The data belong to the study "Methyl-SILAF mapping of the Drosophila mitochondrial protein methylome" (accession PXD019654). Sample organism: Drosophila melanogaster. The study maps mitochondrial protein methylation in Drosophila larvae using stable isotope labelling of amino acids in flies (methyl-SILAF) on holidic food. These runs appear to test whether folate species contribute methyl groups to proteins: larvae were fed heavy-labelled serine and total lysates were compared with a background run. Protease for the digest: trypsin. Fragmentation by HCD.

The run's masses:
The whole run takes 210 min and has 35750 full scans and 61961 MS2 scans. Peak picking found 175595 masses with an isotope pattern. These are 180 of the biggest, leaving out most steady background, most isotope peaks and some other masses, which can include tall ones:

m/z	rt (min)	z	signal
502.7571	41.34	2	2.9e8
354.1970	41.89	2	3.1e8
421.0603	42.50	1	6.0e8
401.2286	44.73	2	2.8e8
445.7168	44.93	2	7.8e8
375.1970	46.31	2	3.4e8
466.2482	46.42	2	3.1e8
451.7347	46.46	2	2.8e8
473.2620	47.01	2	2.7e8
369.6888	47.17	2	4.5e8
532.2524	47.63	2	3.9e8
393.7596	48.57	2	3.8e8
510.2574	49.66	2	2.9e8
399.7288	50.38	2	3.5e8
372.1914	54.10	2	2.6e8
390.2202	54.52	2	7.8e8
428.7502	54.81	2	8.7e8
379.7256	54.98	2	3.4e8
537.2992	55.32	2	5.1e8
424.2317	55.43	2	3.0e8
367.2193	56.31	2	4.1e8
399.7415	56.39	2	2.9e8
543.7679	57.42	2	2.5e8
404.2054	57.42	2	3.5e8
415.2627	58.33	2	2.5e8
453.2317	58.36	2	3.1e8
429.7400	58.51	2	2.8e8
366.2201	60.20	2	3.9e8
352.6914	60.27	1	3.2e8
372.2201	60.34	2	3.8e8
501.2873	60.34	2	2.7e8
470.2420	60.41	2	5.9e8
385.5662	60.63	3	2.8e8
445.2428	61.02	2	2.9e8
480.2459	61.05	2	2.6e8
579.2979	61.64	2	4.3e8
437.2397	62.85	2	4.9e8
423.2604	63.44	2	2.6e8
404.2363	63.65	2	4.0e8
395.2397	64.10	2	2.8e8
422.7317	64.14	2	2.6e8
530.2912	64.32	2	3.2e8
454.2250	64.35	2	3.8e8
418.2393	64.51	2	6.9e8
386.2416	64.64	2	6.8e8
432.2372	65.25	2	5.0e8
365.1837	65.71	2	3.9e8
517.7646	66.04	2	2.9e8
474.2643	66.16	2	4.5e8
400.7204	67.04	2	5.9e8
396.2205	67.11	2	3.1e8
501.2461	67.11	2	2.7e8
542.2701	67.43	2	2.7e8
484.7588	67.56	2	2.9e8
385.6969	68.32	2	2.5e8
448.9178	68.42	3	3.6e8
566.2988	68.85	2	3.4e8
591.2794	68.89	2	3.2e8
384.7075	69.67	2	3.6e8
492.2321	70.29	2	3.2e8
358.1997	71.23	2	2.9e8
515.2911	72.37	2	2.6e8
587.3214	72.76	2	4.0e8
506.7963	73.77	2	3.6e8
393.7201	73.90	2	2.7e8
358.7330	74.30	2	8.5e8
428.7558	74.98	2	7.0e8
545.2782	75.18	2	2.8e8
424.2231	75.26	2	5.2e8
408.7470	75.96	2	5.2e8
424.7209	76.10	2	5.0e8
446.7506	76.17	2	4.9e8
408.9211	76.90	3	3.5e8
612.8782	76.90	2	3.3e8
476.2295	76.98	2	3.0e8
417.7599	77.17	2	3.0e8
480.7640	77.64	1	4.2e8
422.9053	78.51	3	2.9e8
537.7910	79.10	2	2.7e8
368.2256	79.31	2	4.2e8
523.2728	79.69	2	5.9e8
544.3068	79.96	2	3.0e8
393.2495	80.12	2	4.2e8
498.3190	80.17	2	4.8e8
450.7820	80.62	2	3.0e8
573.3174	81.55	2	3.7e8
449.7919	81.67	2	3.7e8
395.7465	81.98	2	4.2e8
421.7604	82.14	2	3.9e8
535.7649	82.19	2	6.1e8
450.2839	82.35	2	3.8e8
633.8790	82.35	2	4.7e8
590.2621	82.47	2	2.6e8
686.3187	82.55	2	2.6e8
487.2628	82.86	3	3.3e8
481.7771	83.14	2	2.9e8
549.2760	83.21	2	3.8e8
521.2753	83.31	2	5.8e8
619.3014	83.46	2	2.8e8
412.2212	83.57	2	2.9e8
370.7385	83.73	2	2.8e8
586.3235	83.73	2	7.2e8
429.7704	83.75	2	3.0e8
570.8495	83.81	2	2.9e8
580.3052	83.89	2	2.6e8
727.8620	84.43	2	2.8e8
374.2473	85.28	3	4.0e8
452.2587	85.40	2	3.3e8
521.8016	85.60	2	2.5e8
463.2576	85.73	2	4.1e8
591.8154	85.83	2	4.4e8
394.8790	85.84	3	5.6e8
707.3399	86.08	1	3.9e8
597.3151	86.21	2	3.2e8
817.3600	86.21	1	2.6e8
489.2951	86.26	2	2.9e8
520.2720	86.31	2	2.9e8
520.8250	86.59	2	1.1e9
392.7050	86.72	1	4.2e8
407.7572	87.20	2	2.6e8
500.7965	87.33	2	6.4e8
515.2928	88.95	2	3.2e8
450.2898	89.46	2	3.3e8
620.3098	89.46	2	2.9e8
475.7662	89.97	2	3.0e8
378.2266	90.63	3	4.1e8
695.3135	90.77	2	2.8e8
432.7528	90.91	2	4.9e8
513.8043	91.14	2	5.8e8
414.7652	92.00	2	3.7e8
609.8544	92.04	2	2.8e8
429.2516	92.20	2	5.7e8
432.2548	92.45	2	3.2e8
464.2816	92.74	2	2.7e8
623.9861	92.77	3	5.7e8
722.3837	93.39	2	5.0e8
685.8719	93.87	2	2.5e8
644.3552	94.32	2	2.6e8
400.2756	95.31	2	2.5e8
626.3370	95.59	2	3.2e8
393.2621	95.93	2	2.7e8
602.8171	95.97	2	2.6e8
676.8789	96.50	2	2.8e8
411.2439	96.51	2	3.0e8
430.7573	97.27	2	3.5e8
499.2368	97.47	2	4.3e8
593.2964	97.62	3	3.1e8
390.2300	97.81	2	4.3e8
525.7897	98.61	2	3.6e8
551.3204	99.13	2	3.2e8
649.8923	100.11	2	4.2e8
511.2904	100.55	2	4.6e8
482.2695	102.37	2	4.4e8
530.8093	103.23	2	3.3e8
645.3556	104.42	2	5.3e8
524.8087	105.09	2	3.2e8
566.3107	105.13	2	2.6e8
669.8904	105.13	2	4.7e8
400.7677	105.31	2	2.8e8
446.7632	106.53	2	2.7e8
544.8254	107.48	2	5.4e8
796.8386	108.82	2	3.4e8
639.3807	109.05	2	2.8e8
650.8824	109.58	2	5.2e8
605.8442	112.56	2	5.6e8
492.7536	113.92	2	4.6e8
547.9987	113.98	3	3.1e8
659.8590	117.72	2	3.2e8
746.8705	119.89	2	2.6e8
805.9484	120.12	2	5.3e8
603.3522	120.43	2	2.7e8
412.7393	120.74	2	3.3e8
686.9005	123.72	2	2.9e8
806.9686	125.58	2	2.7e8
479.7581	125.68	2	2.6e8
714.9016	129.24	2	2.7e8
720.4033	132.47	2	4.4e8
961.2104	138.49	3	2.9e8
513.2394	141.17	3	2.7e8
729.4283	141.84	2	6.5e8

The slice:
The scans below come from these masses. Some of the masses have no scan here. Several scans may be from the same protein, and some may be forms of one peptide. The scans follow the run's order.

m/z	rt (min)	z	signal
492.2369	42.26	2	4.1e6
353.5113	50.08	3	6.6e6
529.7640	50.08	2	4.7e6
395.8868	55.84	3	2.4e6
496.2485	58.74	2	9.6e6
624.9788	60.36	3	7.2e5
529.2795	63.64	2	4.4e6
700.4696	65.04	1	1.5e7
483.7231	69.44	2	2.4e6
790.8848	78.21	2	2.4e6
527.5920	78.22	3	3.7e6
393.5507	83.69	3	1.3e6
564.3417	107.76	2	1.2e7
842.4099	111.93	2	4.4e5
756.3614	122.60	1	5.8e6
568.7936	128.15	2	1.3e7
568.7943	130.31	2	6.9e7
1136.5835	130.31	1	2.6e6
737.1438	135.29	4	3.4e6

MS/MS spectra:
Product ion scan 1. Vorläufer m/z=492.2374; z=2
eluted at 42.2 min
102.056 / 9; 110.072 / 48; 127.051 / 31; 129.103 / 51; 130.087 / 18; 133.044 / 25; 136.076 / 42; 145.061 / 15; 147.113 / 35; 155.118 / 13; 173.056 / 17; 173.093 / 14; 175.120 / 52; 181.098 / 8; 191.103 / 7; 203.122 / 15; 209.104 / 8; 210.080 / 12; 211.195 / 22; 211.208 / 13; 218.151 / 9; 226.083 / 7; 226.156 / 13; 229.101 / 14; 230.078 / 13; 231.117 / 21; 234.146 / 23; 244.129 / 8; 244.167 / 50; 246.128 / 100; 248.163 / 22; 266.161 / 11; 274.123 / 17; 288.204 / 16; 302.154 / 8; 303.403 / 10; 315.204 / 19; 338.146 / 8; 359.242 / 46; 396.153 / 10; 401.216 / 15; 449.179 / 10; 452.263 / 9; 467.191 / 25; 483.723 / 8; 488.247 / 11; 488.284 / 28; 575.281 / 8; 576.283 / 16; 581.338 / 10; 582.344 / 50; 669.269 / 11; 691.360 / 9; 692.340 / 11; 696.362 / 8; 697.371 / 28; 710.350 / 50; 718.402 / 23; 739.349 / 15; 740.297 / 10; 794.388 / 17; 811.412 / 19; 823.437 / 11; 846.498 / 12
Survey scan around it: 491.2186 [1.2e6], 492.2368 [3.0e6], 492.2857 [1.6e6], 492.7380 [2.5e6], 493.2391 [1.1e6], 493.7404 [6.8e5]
Shortlist:
  C[+57.0215]LEEHAPK (0.99)
Assigned peaks: a2 = 246.128, y1-H2O = 129.103, y6 = 710.350, y2 = 244.167, H immonium = 110.072, y1 = 147.113, a1 = 133.044, internal EEHA = 467.191, y3 = 315.204, y1-NH3 = 130.087, b2 = 274.123, y2-H2O = 226.156, y7 = 823.437, y6-H2O = 692.340, b5 = 669.269, internal EEH = 396.153, E immonium = 102.056, y4 = 452.263, parent-NH3++ = 483.723, internal EHA = 338.146

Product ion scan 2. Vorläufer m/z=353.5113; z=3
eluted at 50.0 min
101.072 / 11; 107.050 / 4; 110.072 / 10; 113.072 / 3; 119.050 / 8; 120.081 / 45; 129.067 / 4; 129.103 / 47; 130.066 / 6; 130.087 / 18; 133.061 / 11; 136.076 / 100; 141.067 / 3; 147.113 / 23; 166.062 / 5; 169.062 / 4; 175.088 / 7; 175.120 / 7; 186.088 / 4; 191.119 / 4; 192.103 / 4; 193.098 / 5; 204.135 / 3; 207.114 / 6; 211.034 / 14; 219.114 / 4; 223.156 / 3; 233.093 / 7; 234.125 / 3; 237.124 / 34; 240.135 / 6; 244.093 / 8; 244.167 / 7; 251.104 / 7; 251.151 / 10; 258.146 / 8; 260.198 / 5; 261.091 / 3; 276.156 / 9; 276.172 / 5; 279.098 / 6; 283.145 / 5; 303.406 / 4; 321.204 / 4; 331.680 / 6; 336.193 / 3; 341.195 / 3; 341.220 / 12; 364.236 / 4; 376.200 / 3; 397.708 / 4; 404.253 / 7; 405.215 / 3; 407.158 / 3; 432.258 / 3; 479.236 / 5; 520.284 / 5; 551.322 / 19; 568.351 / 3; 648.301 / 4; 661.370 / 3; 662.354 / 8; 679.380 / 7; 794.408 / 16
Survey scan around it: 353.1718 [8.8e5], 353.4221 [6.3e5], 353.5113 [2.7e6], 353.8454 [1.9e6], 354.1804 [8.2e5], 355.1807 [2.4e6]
Shortlist:
  TYDQFKEK (0.99)
Assigned peaks: Y immonium = 136.076, y1-H2O = 129.103, F immonium = 120.081, a2 = 237.124, y1 = 147.113, y4 = 551.322, y1-NH3 = 130.087, y6 = 794.408, Q immonium = 101.072, y2 = 276.156, y2-H2O = 258.146, y5-NH3 = 662.354, internal DQ = 244.093, internal YD-CO = 251.104, y3 = 404.253, y5 = 679.380, internal YD = 279.098, y5-NH3++ = 331.680, internal FK = 276.172, y7++ = 479.236, y6++ = 397.708, internal FKE = 405.215, internal YDQ = 407.158, y5-H2O = 661.370

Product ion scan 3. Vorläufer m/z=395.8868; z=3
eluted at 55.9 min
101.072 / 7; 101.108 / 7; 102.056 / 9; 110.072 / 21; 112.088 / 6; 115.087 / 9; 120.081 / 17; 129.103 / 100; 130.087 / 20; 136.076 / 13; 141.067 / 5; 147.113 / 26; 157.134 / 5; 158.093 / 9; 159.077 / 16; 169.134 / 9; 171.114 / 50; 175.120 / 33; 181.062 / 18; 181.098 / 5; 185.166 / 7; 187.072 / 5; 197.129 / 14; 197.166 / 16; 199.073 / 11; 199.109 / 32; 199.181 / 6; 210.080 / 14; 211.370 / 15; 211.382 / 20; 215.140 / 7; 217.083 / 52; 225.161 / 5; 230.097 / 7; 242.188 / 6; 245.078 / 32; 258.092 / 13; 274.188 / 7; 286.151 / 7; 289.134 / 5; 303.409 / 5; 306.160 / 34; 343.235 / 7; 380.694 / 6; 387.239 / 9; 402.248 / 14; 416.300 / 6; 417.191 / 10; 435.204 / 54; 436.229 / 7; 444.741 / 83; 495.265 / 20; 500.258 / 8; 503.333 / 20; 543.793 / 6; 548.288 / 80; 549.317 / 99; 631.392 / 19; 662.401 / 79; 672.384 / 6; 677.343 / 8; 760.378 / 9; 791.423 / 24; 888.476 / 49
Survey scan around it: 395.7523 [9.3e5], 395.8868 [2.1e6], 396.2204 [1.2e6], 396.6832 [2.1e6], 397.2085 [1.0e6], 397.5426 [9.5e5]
Shortlist:
  VPTPC[+57.0215]QSLRK (0.99)
Assigned peaks: y1-H2O = 129.103, y7++ = 444.741, y7 = 888.476, y1 = 147.113, y6 = 791.423, y8++ = 495.265, y4 = 503.333, y1-NH3 = 130.087, y5 = 631.392, b2 = 197.129, a2 = 169.134, K immonium = 101.108, Q immonium = 101.072, y7-NH3++ = 436.229, R-NH3 immonium = 112.088, y3 = 416.300, y9++ = 543.793

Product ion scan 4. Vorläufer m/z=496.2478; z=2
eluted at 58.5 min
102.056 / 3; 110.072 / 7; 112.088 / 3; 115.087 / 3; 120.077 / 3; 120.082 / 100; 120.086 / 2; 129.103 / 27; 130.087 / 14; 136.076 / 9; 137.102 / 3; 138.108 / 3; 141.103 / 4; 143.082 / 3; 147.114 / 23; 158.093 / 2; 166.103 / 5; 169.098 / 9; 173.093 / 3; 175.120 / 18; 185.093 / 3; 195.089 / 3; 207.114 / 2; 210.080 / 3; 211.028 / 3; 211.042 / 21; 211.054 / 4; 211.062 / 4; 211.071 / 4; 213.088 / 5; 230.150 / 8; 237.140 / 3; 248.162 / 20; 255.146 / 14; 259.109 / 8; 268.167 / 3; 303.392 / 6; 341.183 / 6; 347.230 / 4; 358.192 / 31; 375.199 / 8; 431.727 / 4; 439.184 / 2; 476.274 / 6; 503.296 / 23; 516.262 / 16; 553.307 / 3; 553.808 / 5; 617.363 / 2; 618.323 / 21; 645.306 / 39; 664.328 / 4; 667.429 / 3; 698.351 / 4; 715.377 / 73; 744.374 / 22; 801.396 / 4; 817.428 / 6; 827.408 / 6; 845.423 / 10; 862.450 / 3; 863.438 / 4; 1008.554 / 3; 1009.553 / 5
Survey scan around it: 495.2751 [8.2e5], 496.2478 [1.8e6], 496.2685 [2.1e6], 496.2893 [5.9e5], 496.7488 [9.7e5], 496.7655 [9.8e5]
Shortlist:
  [+42.0106]-SFPDKAER (0.99)
Assigned peaks: F immonium = 120.082, y6 = 715.377, y6++ = 358.192, y4 = 503.296, y5 = 618.323, y1 = 175.120, y7-NH3 = 845.423, b2-H2O = 259.109, y3 = 375.199, internal PDK = 341.183, internal PD = 213.088, y6-NH3 = 698.351, y7++ = 431.727, R-NH3 immonium = 112.088, a1 = 102.056, internal PD-CO = 185.093, y7 = 862.450, y1-NH3 = 158.093

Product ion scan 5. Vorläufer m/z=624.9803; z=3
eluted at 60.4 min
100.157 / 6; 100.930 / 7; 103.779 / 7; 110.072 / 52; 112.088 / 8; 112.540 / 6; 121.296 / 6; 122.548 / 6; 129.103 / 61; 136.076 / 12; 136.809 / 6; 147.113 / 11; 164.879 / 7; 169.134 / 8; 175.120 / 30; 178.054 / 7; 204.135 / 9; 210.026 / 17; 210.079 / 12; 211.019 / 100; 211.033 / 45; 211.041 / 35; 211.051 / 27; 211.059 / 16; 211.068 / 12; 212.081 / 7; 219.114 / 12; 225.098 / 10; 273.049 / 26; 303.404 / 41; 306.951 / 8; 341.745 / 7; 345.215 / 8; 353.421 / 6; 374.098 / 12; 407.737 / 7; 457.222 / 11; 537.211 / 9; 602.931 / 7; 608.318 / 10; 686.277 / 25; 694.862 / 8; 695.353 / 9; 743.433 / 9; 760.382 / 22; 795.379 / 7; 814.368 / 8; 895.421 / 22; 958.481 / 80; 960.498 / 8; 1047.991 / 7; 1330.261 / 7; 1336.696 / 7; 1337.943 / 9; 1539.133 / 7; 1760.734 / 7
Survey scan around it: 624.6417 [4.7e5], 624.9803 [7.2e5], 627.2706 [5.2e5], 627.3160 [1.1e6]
Shortlist:
  HSSTSGEKVPTPC[+57.0215]QSLR via the M+2 peak (0.90)
Assigned peaks: y8 = 958.481, H immonium = 110.072, y1 = 175.120, b7 = 686.277, y6 = 760.382, b9-H2O = 895.421, b9++ = 457.222, b2 = 225.098, b8 = 814.368, R-NH3 immonium = 112.088

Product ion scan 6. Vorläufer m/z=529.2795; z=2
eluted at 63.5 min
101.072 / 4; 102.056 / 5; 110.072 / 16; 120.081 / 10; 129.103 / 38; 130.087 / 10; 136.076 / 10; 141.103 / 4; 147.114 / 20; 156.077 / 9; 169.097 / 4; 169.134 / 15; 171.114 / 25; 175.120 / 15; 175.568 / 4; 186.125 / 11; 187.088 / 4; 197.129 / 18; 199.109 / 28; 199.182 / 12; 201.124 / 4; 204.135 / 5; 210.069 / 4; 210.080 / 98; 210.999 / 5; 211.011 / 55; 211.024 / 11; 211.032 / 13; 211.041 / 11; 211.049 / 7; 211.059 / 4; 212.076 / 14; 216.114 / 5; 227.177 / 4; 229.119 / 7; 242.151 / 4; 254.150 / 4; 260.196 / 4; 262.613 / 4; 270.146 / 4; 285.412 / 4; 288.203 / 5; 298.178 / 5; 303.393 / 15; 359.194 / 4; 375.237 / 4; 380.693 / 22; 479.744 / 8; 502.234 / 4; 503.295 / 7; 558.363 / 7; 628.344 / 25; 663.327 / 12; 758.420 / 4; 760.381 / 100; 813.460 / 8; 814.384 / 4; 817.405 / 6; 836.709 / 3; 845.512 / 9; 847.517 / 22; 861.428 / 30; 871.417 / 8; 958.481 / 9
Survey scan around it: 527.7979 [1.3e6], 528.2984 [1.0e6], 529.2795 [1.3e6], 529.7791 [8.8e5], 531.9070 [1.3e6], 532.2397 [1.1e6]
Against scan 3, the neutral mass is about 128.09 Da lighter. Shared peaks include that scan's b2. Moved by the same mass: scan 3's y3 to 288.203 (y2 here), y4 to 375.237 (y3 here), y5 to 503.295 (y4 here), y6 to 663.327 (y5 here), y7 to 760.381 (y6 here).
Shortlist:
  VPTPC[+57.0215]QSLR (0.99)
Assigned peaks: y6 = 760.381, y7 = 861.428, y6++ = 380.693, b2 = 197.129, a2 = 169.134, y1 = 175.120, y5 = 663.327, y8 = 958.481, y8++ = 479.744, y4 = 503.295, b3 = 298.178, y2 = 288.203, Q immonium = 101.072, y3 = 375.237

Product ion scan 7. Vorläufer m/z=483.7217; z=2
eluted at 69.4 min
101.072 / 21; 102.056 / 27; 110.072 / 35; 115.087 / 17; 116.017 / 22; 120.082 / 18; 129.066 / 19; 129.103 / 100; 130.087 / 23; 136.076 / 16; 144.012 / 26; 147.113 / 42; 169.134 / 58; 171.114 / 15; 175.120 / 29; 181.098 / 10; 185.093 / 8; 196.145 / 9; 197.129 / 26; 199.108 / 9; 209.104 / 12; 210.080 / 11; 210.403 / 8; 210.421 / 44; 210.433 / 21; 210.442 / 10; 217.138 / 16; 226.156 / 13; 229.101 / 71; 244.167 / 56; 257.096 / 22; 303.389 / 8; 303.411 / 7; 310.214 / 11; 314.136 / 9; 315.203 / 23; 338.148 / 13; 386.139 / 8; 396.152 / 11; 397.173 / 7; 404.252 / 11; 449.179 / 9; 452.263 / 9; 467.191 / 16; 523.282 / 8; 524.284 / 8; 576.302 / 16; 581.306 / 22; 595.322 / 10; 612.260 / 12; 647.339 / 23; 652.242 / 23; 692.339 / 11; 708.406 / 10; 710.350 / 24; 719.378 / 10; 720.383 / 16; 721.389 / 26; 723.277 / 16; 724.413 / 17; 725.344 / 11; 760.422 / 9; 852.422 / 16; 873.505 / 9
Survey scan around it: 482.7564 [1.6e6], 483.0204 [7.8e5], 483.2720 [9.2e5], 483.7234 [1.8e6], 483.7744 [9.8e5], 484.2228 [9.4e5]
Relative to scan 1, the neutral mass is about 17.03 Da lighter. The peaks in common include that scan's y1, y2, y3, y4 and y6. Moved by the same mass: that scan's b2 to 257.096, b5 to 652.242.
Shortlist:
  C[+39.9949]LEEHAPK (0.75)
Assigned peaks: y1-H2O = 129.103, a2 = 229.101, y2 = 244.167, y1 = 147.113, H immonium = 110.072, E immonium = 102.056, y6 = 710.350, b5 = 652.242, y3 = 315.203, y1-NH3 = 130.087, b2 = 257.096, y5 = 581.306, a1 = 116.017, b6 = 723.277, internal EEHA = 467.191, y2-H2O = 226.156, internal EHA = 338.148, internal EEH = 396.152, y6-H2O = 692.339, y4 = 452.263, b3 = 386.139

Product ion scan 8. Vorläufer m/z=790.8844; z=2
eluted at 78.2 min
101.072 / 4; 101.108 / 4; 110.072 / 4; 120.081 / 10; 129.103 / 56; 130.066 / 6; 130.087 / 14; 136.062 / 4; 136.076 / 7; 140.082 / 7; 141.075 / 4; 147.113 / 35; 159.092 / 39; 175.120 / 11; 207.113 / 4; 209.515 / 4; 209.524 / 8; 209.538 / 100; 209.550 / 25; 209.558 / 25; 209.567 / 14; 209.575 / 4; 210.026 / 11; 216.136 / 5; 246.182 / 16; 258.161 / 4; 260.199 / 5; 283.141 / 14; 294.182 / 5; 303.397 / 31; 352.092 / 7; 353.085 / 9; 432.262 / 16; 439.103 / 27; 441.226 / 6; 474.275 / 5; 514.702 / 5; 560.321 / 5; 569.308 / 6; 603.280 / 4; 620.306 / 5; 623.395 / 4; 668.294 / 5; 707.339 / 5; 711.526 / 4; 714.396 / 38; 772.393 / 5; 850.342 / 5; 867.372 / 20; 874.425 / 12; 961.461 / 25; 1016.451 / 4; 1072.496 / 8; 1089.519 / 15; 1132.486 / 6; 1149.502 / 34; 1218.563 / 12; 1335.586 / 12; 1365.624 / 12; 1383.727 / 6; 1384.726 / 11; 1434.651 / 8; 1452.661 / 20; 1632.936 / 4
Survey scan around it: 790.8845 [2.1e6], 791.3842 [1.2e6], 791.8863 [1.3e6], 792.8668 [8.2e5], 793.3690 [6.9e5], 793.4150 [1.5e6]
Shortlist:
  KSFEQSC[+57.0215]PGQWVK (0.99)
Assigned peaks: y1-H2O = 129.103, W immonium = 159.092, y6 = 714.396, y1 = 147.113, b10 = 1149.502, y8 = 961.461, b7 = 867.372, y12 = 1452.661, y3 = 432.262, y2 = 246.182, y9 = 1089.519, internal PGQ = 283.141, y1-NH3 = 130.087, y7 = 874.425, b11 = 1335.586, y11 = 1365.624, y10 = 1218.563, F immonium = 120.081, b12 = 1434.651, y9-NH3 = 1072.496, b10-NH3 = 1132.486, b2 = 216.136, b11++ = 668.294, b6 = 707.339, b5 = 620.306, y4 = 560.321, b7-NH3 = 850.342, a1 = 101.108, b5-NH3 = 603.280, Q immonium = 101.072

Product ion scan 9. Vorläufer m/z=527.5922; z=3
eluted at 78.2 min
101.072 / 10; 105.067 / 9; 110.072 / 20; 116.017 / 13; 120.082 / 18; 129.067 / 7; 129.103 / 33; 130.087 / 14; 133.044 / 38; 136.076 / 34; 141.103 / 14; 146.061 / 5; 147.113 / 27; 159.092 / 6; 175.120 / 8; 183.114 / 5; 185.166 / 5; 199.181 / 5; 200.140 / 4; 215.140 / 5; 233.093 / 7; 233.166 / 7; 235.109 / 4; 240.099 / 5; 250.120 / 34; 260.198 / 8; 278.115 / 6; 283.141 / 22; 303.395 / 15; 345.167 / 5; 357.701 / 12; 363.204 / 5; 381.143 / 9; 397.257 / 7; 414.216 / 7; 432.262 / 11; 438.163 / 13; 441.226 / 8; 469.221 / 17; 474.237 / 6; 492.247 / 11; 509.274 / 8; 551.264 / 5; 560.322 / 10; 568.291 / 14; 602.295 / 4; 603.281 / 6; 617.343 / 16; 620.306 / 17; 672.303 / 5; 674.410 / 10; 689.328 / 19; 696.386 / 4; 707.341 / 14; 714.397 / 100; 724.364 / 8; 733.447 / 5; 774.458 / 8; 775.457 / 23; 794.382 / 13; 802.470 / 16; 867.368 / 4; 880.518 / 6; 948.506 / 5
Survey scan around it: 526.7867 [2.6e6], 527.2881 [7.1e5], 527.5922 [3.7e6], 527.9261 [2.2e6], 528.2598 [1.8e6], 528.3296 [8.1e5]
The same neutral mass as scan 8, in a different charge state and at about the same time. Recurring here: that scan's b5, b6, b7, y1, y3, y4 and y6.
Shortlist:
  KSFEQSC[+57.0215]PGQWVK (0.99)
Assigned peaks: y6 = 714.397, C(cam) immonium = 133.044, y1-H2O = 129.103, y1 = 147.113, internal PGQ = 283.141, b6-H2O = 689.328, F immonium = 120.082, b5 = 620.306, internal PGQW = 469.221, y5 = 617.343, internal PGQWV = 568.291, b6 = 707.341, y1-NH3 = 130.087, y6++ = 357.701, y3 = 432.262, b4 = 492.247, Q immonium = 101.072, y4 = 560.322, internal QWV = 414.216, b5-NH3 = 603.281, W immonium = 159.092, b4-H2O = 474.237, b6-H2O++ = 345.167, b3 = 363.204, b7 = 867.368, b5-H2O = 602.295

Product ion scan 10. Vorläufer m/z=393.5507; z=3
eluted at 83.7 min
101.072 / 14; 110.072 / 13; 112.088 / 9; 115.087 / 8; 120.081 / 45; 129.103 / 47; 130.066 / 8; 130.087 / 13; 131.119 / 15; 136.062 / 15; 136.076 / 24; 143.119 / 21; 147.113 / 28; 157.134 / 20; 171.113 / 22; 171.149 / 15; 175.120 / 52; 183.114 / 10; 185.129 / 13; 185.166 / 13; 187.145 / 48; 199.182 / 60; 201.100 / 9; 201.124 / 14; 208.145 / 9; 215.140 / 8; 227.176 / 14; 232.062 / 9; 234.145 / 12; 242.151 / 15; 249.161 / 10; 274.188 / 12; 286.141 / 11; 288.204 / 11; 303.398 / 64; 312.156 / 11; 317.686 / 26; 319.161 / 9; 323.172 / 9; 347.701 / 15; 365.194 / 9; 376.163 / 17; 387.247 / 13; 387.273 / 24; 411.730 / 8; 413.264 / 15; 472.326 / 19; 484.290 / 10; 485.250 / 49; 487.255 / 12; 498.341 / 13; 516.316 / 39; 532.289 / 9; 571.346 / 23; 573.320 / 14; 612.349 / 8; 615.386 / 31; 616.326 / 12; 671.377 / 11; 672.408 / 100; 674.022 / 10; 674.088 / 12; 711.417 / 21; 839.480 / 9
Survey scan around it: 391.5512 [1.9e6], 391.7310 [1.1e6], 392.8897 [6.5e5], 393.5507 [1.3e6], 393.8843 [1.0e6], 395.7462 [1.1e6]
Shortlist: no confident match

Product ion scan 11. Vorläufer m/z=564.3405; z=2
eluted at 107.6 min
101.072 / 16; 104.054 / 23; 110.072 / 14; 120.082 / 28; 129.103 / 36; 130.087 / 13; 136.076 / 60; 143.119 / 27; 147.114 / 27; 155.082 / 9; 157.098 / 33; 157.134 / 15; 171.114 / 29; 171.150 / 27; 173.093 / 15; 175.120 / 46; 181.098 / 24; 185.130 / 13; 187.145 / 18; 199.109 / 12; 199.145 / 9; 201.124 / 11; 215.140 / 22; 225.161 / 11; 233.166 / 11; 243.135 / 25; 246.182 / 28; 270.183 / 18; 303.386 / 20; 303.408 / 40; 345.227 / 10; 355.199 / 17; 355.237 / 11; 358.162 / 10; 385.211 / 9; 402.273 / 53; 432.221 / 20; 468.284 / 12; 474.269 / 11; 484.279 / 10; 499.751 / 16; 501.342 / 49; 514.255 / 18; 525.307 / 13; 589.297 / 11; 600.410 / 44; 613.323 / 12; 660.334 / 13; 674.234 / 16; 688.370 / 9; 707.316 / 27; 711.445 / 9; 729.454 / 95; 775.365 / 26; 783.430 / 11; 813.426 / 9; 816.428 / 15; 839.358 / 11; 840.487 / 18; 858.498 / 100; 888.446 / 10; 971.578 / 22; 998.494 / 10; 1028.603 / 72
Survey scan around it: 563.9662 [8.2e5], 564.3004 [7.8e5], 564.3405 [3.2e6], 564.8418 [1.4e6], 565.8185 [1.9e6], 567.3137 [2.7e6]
Shortlist:
  VGLEEVVGVVK (0.99)
Assigned peaks: y8 = 858.498, y7 = 729.454, y10 = 1028.603, y4 = 402.273, y5 = 501.342, y6 = 600.410, a2 = 129.103, b2 = 157.098, internal GL = 171.114, y2 = 246.182, internal GL-CO = 143.119, y1 = 147.114, internal VV-CO = 171.150, internal LE = 243.135, internal LE-CO = 215.140, y9 = 971.578, b3 = 270.183, y8-H2O = 840.487, y1-NH3 = 130.087, b8 = 783.430, internal VVGV = 355.237, internal EEV = 358.162, y7-H2O = 711.445, internal EVVG = 385.211, internal VV = 199.145

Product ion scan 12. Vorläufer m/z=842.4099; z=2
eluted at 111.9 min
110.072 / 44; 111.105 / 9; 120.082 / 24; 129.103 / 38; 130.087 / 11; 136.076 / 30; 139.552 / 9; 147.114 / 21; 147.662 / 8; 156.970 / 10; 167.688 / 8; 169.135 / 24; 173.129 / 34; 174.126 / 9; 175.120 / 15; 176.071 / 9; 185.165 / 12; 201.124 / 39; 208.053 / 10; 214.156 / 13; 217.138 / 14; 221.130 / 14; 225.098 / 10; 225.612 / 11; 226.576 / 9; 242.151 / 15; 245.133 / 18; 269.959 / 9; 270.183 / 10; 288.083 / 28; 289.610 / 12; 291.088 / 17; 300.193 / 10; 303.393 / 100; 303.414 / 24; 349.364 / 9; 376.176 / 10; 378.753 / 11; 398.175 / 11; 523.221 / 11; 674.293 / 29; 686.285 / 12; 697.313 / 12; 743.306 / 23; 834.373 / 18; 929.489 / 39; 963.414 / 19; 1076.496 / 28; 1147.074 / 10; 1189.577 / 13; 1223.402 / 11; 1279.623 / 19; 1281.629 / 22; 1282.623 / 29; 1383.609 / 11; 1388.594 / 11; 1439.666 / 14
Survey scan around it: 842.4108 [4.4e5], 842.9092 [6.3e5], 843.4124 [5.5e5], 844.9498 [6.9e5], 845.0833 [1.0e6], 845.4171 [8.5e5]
Shortlist:
  IMYSLLEHSFQC[+57.0215]R (0.99)
Assigned peaks: H immonium = 110.072, Y immonium = 136.076, y8 = 1076.496, F immonium = 120.082, y7 = 963.414, b2 = 245.133, y6 = 834.373, y1 = 175.120, a2 = 217.138, y11 = 1439.666, y9 = 1189.577, y5 = 697.313

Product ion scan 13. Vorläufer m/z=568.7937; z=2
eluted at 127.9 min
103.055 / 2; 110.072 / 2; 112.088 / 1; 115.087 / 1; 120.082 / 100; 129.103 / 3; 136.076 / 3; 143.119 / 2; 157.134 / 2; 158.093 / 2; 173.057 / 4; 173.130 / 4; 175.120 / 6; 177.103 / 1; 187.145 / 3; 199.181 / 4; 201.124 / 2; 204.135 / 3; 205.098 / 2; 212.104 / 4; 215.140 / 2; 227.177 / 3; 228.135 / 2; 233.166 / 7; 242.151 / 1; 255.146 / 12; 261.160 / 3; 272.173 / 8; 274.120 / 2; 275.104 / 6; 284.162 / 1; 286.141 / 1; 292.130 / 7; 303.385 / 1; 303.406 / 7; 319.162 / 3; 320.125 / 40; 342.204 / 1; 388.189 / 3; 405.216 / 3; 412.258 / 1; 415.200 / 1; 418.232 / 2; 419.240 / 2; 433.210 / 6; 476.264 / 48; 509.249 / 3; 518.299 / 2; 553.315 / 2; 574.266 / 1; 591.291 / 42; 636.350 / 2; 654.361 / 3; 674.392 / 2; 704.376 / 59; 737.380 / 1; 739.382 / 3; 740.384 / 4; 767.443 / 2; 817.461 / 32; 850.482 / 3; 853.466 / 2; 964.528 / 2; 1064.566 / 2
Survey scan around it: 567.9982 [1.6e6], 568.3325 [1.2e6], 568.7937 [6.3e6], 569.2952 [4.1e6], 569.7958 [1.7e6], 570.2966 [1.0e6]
Shortlist:
  DGLFHEYKK (0.75)
Assigned peaks: F immonium = 120.082, y5 = 704.376, b4 = 433.210, b2 = 173.057, a4 = 405.216, y1-H2O = 129.103, Y immonium = 136.076, H immonium = 110.072, y7 = 964.528, b3 = 286.141, y4++ = 284.162, b4-H2O = 415.200

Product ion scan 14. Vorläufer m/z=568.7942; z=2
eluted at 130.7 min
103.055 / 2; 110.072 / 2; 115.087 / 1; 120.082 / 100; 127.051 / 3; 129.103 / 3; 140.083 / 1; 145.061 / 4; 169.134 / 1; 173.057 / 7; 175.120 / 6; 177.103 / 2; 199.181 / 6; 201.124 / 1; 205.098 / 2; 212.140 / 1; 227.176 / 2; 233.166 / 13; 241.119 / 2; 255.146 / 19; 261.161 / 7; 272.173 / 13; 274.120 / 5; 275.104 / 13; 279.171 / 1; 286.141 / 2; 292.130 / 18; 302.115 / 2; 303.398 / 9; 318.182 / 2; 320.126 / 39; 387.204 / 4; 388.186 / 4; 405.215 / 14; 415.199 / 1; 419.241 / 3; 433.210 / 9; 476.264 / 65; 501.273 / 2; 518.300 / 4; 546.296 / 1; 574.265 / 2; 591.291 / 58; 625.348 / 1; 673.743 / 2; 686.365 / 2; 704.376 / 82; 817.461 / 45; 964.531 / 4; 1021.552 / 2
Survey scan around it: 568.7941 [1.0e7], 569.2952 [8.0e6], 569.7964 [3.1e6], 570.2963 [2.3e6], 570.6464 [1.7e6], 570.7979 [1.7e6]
Shortlist:
  DGLFHEYKK (0.95)
Assigned peaks: F immonium = 120.082, y5 = 704.376, a4 = 405.215, b4 = 433.210, b2 = 173.057, y7 = 964.531, a2 = 145.061, y1-H2O = 129.103, internal GLF = 318.182, y8 = 1021.552, y5-H2O = 686.365, b3 = 286.141, H immonium = 110.072, b4-H2O = 415.199

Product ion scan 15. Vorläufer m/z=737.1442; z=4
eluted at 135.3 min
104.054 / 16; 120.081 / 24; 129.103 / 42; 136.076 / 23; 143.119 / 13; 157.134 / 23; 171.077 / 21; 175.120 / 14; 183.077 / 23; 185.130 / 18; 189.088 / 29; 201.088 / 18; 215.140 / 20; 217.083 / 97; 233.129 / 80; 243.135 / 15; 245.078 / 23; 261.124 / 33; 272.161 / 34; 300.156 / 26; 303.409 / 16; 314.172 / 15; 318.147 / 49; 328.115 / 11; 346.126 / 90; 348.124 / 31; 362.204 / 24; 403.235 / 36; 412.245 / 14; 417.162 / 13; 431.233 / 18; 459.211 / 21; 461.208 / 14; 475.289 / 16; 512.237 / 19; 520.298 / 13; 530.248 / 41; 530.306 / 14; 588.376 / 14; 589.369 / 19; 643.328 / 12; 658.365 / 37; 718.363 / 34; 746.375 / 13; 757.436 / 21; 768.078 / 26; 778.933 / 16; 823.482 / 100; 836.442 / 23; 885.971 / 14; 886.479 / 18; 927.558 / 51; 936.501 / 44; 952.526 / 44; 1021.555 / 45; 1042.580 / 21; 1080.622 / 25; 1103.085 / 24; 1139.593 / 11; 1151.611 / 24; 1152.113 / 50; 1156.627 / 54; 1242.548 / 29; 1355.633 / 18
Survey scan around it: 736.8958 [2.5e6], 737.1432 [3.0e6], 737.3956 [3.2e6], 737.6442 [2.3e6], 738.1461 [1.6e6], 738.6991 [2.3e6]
Shortlist:
  TDEIAIPYGITVDFDTLKEPHTVTLR via the M+1 peak (0.99)
Assigned peaks: y7 = 823.482, b2 = 217.083, b3 = 346.126, internal PY-CO = 233.129, y20++ 13C = 1152.113, internal PYG = 318.147, y18++ = 1021.555, y16++ = 936.501, y8 = 952.526, b5 = 530.248, y7-H2O++ = 403.235, internal GIT = 272.161, internal PY = 261.124, a2 = 189.088, y20+++ = 768.078, y9 = 1080.622, y20++ = 1151.611, y19++ = 1103.085, F immonium = 120.081, internal DE = 245.078, y14++ = 836.442, Y immonium = 136.076, internal IA-CO = 157.134, b4 = 459.211, internal IT = 215.140, y5 = 589.369, b5-H2O = 512.237, internal IPYG = 431.233, internal IA = 185.130, y15++ 13C = 886.479, y13++ = 778.933, internal EIA = 314.172, internal EI = 243.135, y15++ = 885.971, y7++ = 412.245, y1 = 175.120, b6 = 643.328, b3-H2O = 328.115

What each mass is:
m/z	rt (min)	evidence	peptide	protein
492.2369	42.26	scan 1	C[+57.0215]LEEHAPK	GH09380p1 (B7Z107)
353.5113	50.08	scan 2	TYDQFKEK	GH09380p1 (B7Z107)
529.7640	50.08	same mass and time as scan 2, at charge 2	TYDQFKEK	GH09380p1 (B7Z107)
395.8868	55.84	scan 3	VPTPC[+57.0215]QSLRK	GH09380p1 (B7Z107)
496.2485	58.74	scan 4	[+42.0106]-SFPDKAER	GH09380p1 (B7Z107)
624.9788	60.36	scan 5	HSSTSGEKVPTPC[+57.0215]QSLR via the M+2 peak	GH09380p1 (B7Z107)
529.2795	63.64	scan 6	VPTPC[+57.0215]QSLR	GH09380p1 (B7Z107)
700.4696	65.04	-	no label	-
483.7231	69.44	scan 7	C[+39.9949]LEEHAPK (uncertain)	GH09380p1 (B7Z107), if the peptide is right
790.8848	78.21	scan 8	KSFEQSC[+57.0215]PGQWVK	GH09380p1 (B7Z107)
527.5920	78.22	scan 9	KSFEQSC[+57.0215]PGQWVK	GH09380p1 (B7Z107)
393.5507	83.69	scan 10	no label	-
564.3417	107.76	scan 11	VGLEEVVGVVK	GlyRS
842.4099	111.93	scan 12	IMYSLLEHSFQC[+57.0215]R	GlyRS
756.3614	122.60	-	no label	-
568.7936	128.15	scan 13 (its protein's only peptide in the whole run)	DGLFHEYKK (uncertain)	spen, if the peptide is right (rests on one peptide)
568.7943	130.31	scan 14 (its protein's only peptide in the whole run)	DGLFHEYKK	spen (rests on one peptide)
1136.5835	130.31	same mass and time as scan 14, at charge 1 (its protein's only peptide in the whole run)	DGLFHEYKK	spen (rests on one peptide)
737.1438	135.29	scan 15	TDEIAIPYGITVDFDTLKEPHTVTLR via the M+1 peak	GlyRS

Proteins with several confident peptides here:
- Scans 1, 2, 3, 4, 5, 6, 8 and 9: 7 peptides of GH09380p1 (Dmel\CG42376, B7Z107). These scans cover residues 2-9, 22-59 and 66-73 of its 92 residues. Scan 7 may belong here too.
- Scans 11, 12 and 15: 3 peptides of Glycine--tRNA ligase (GlyRS, Q9VUK8). These scans cover residues 617-629, 694-719 and 729-739 of its 765 residues.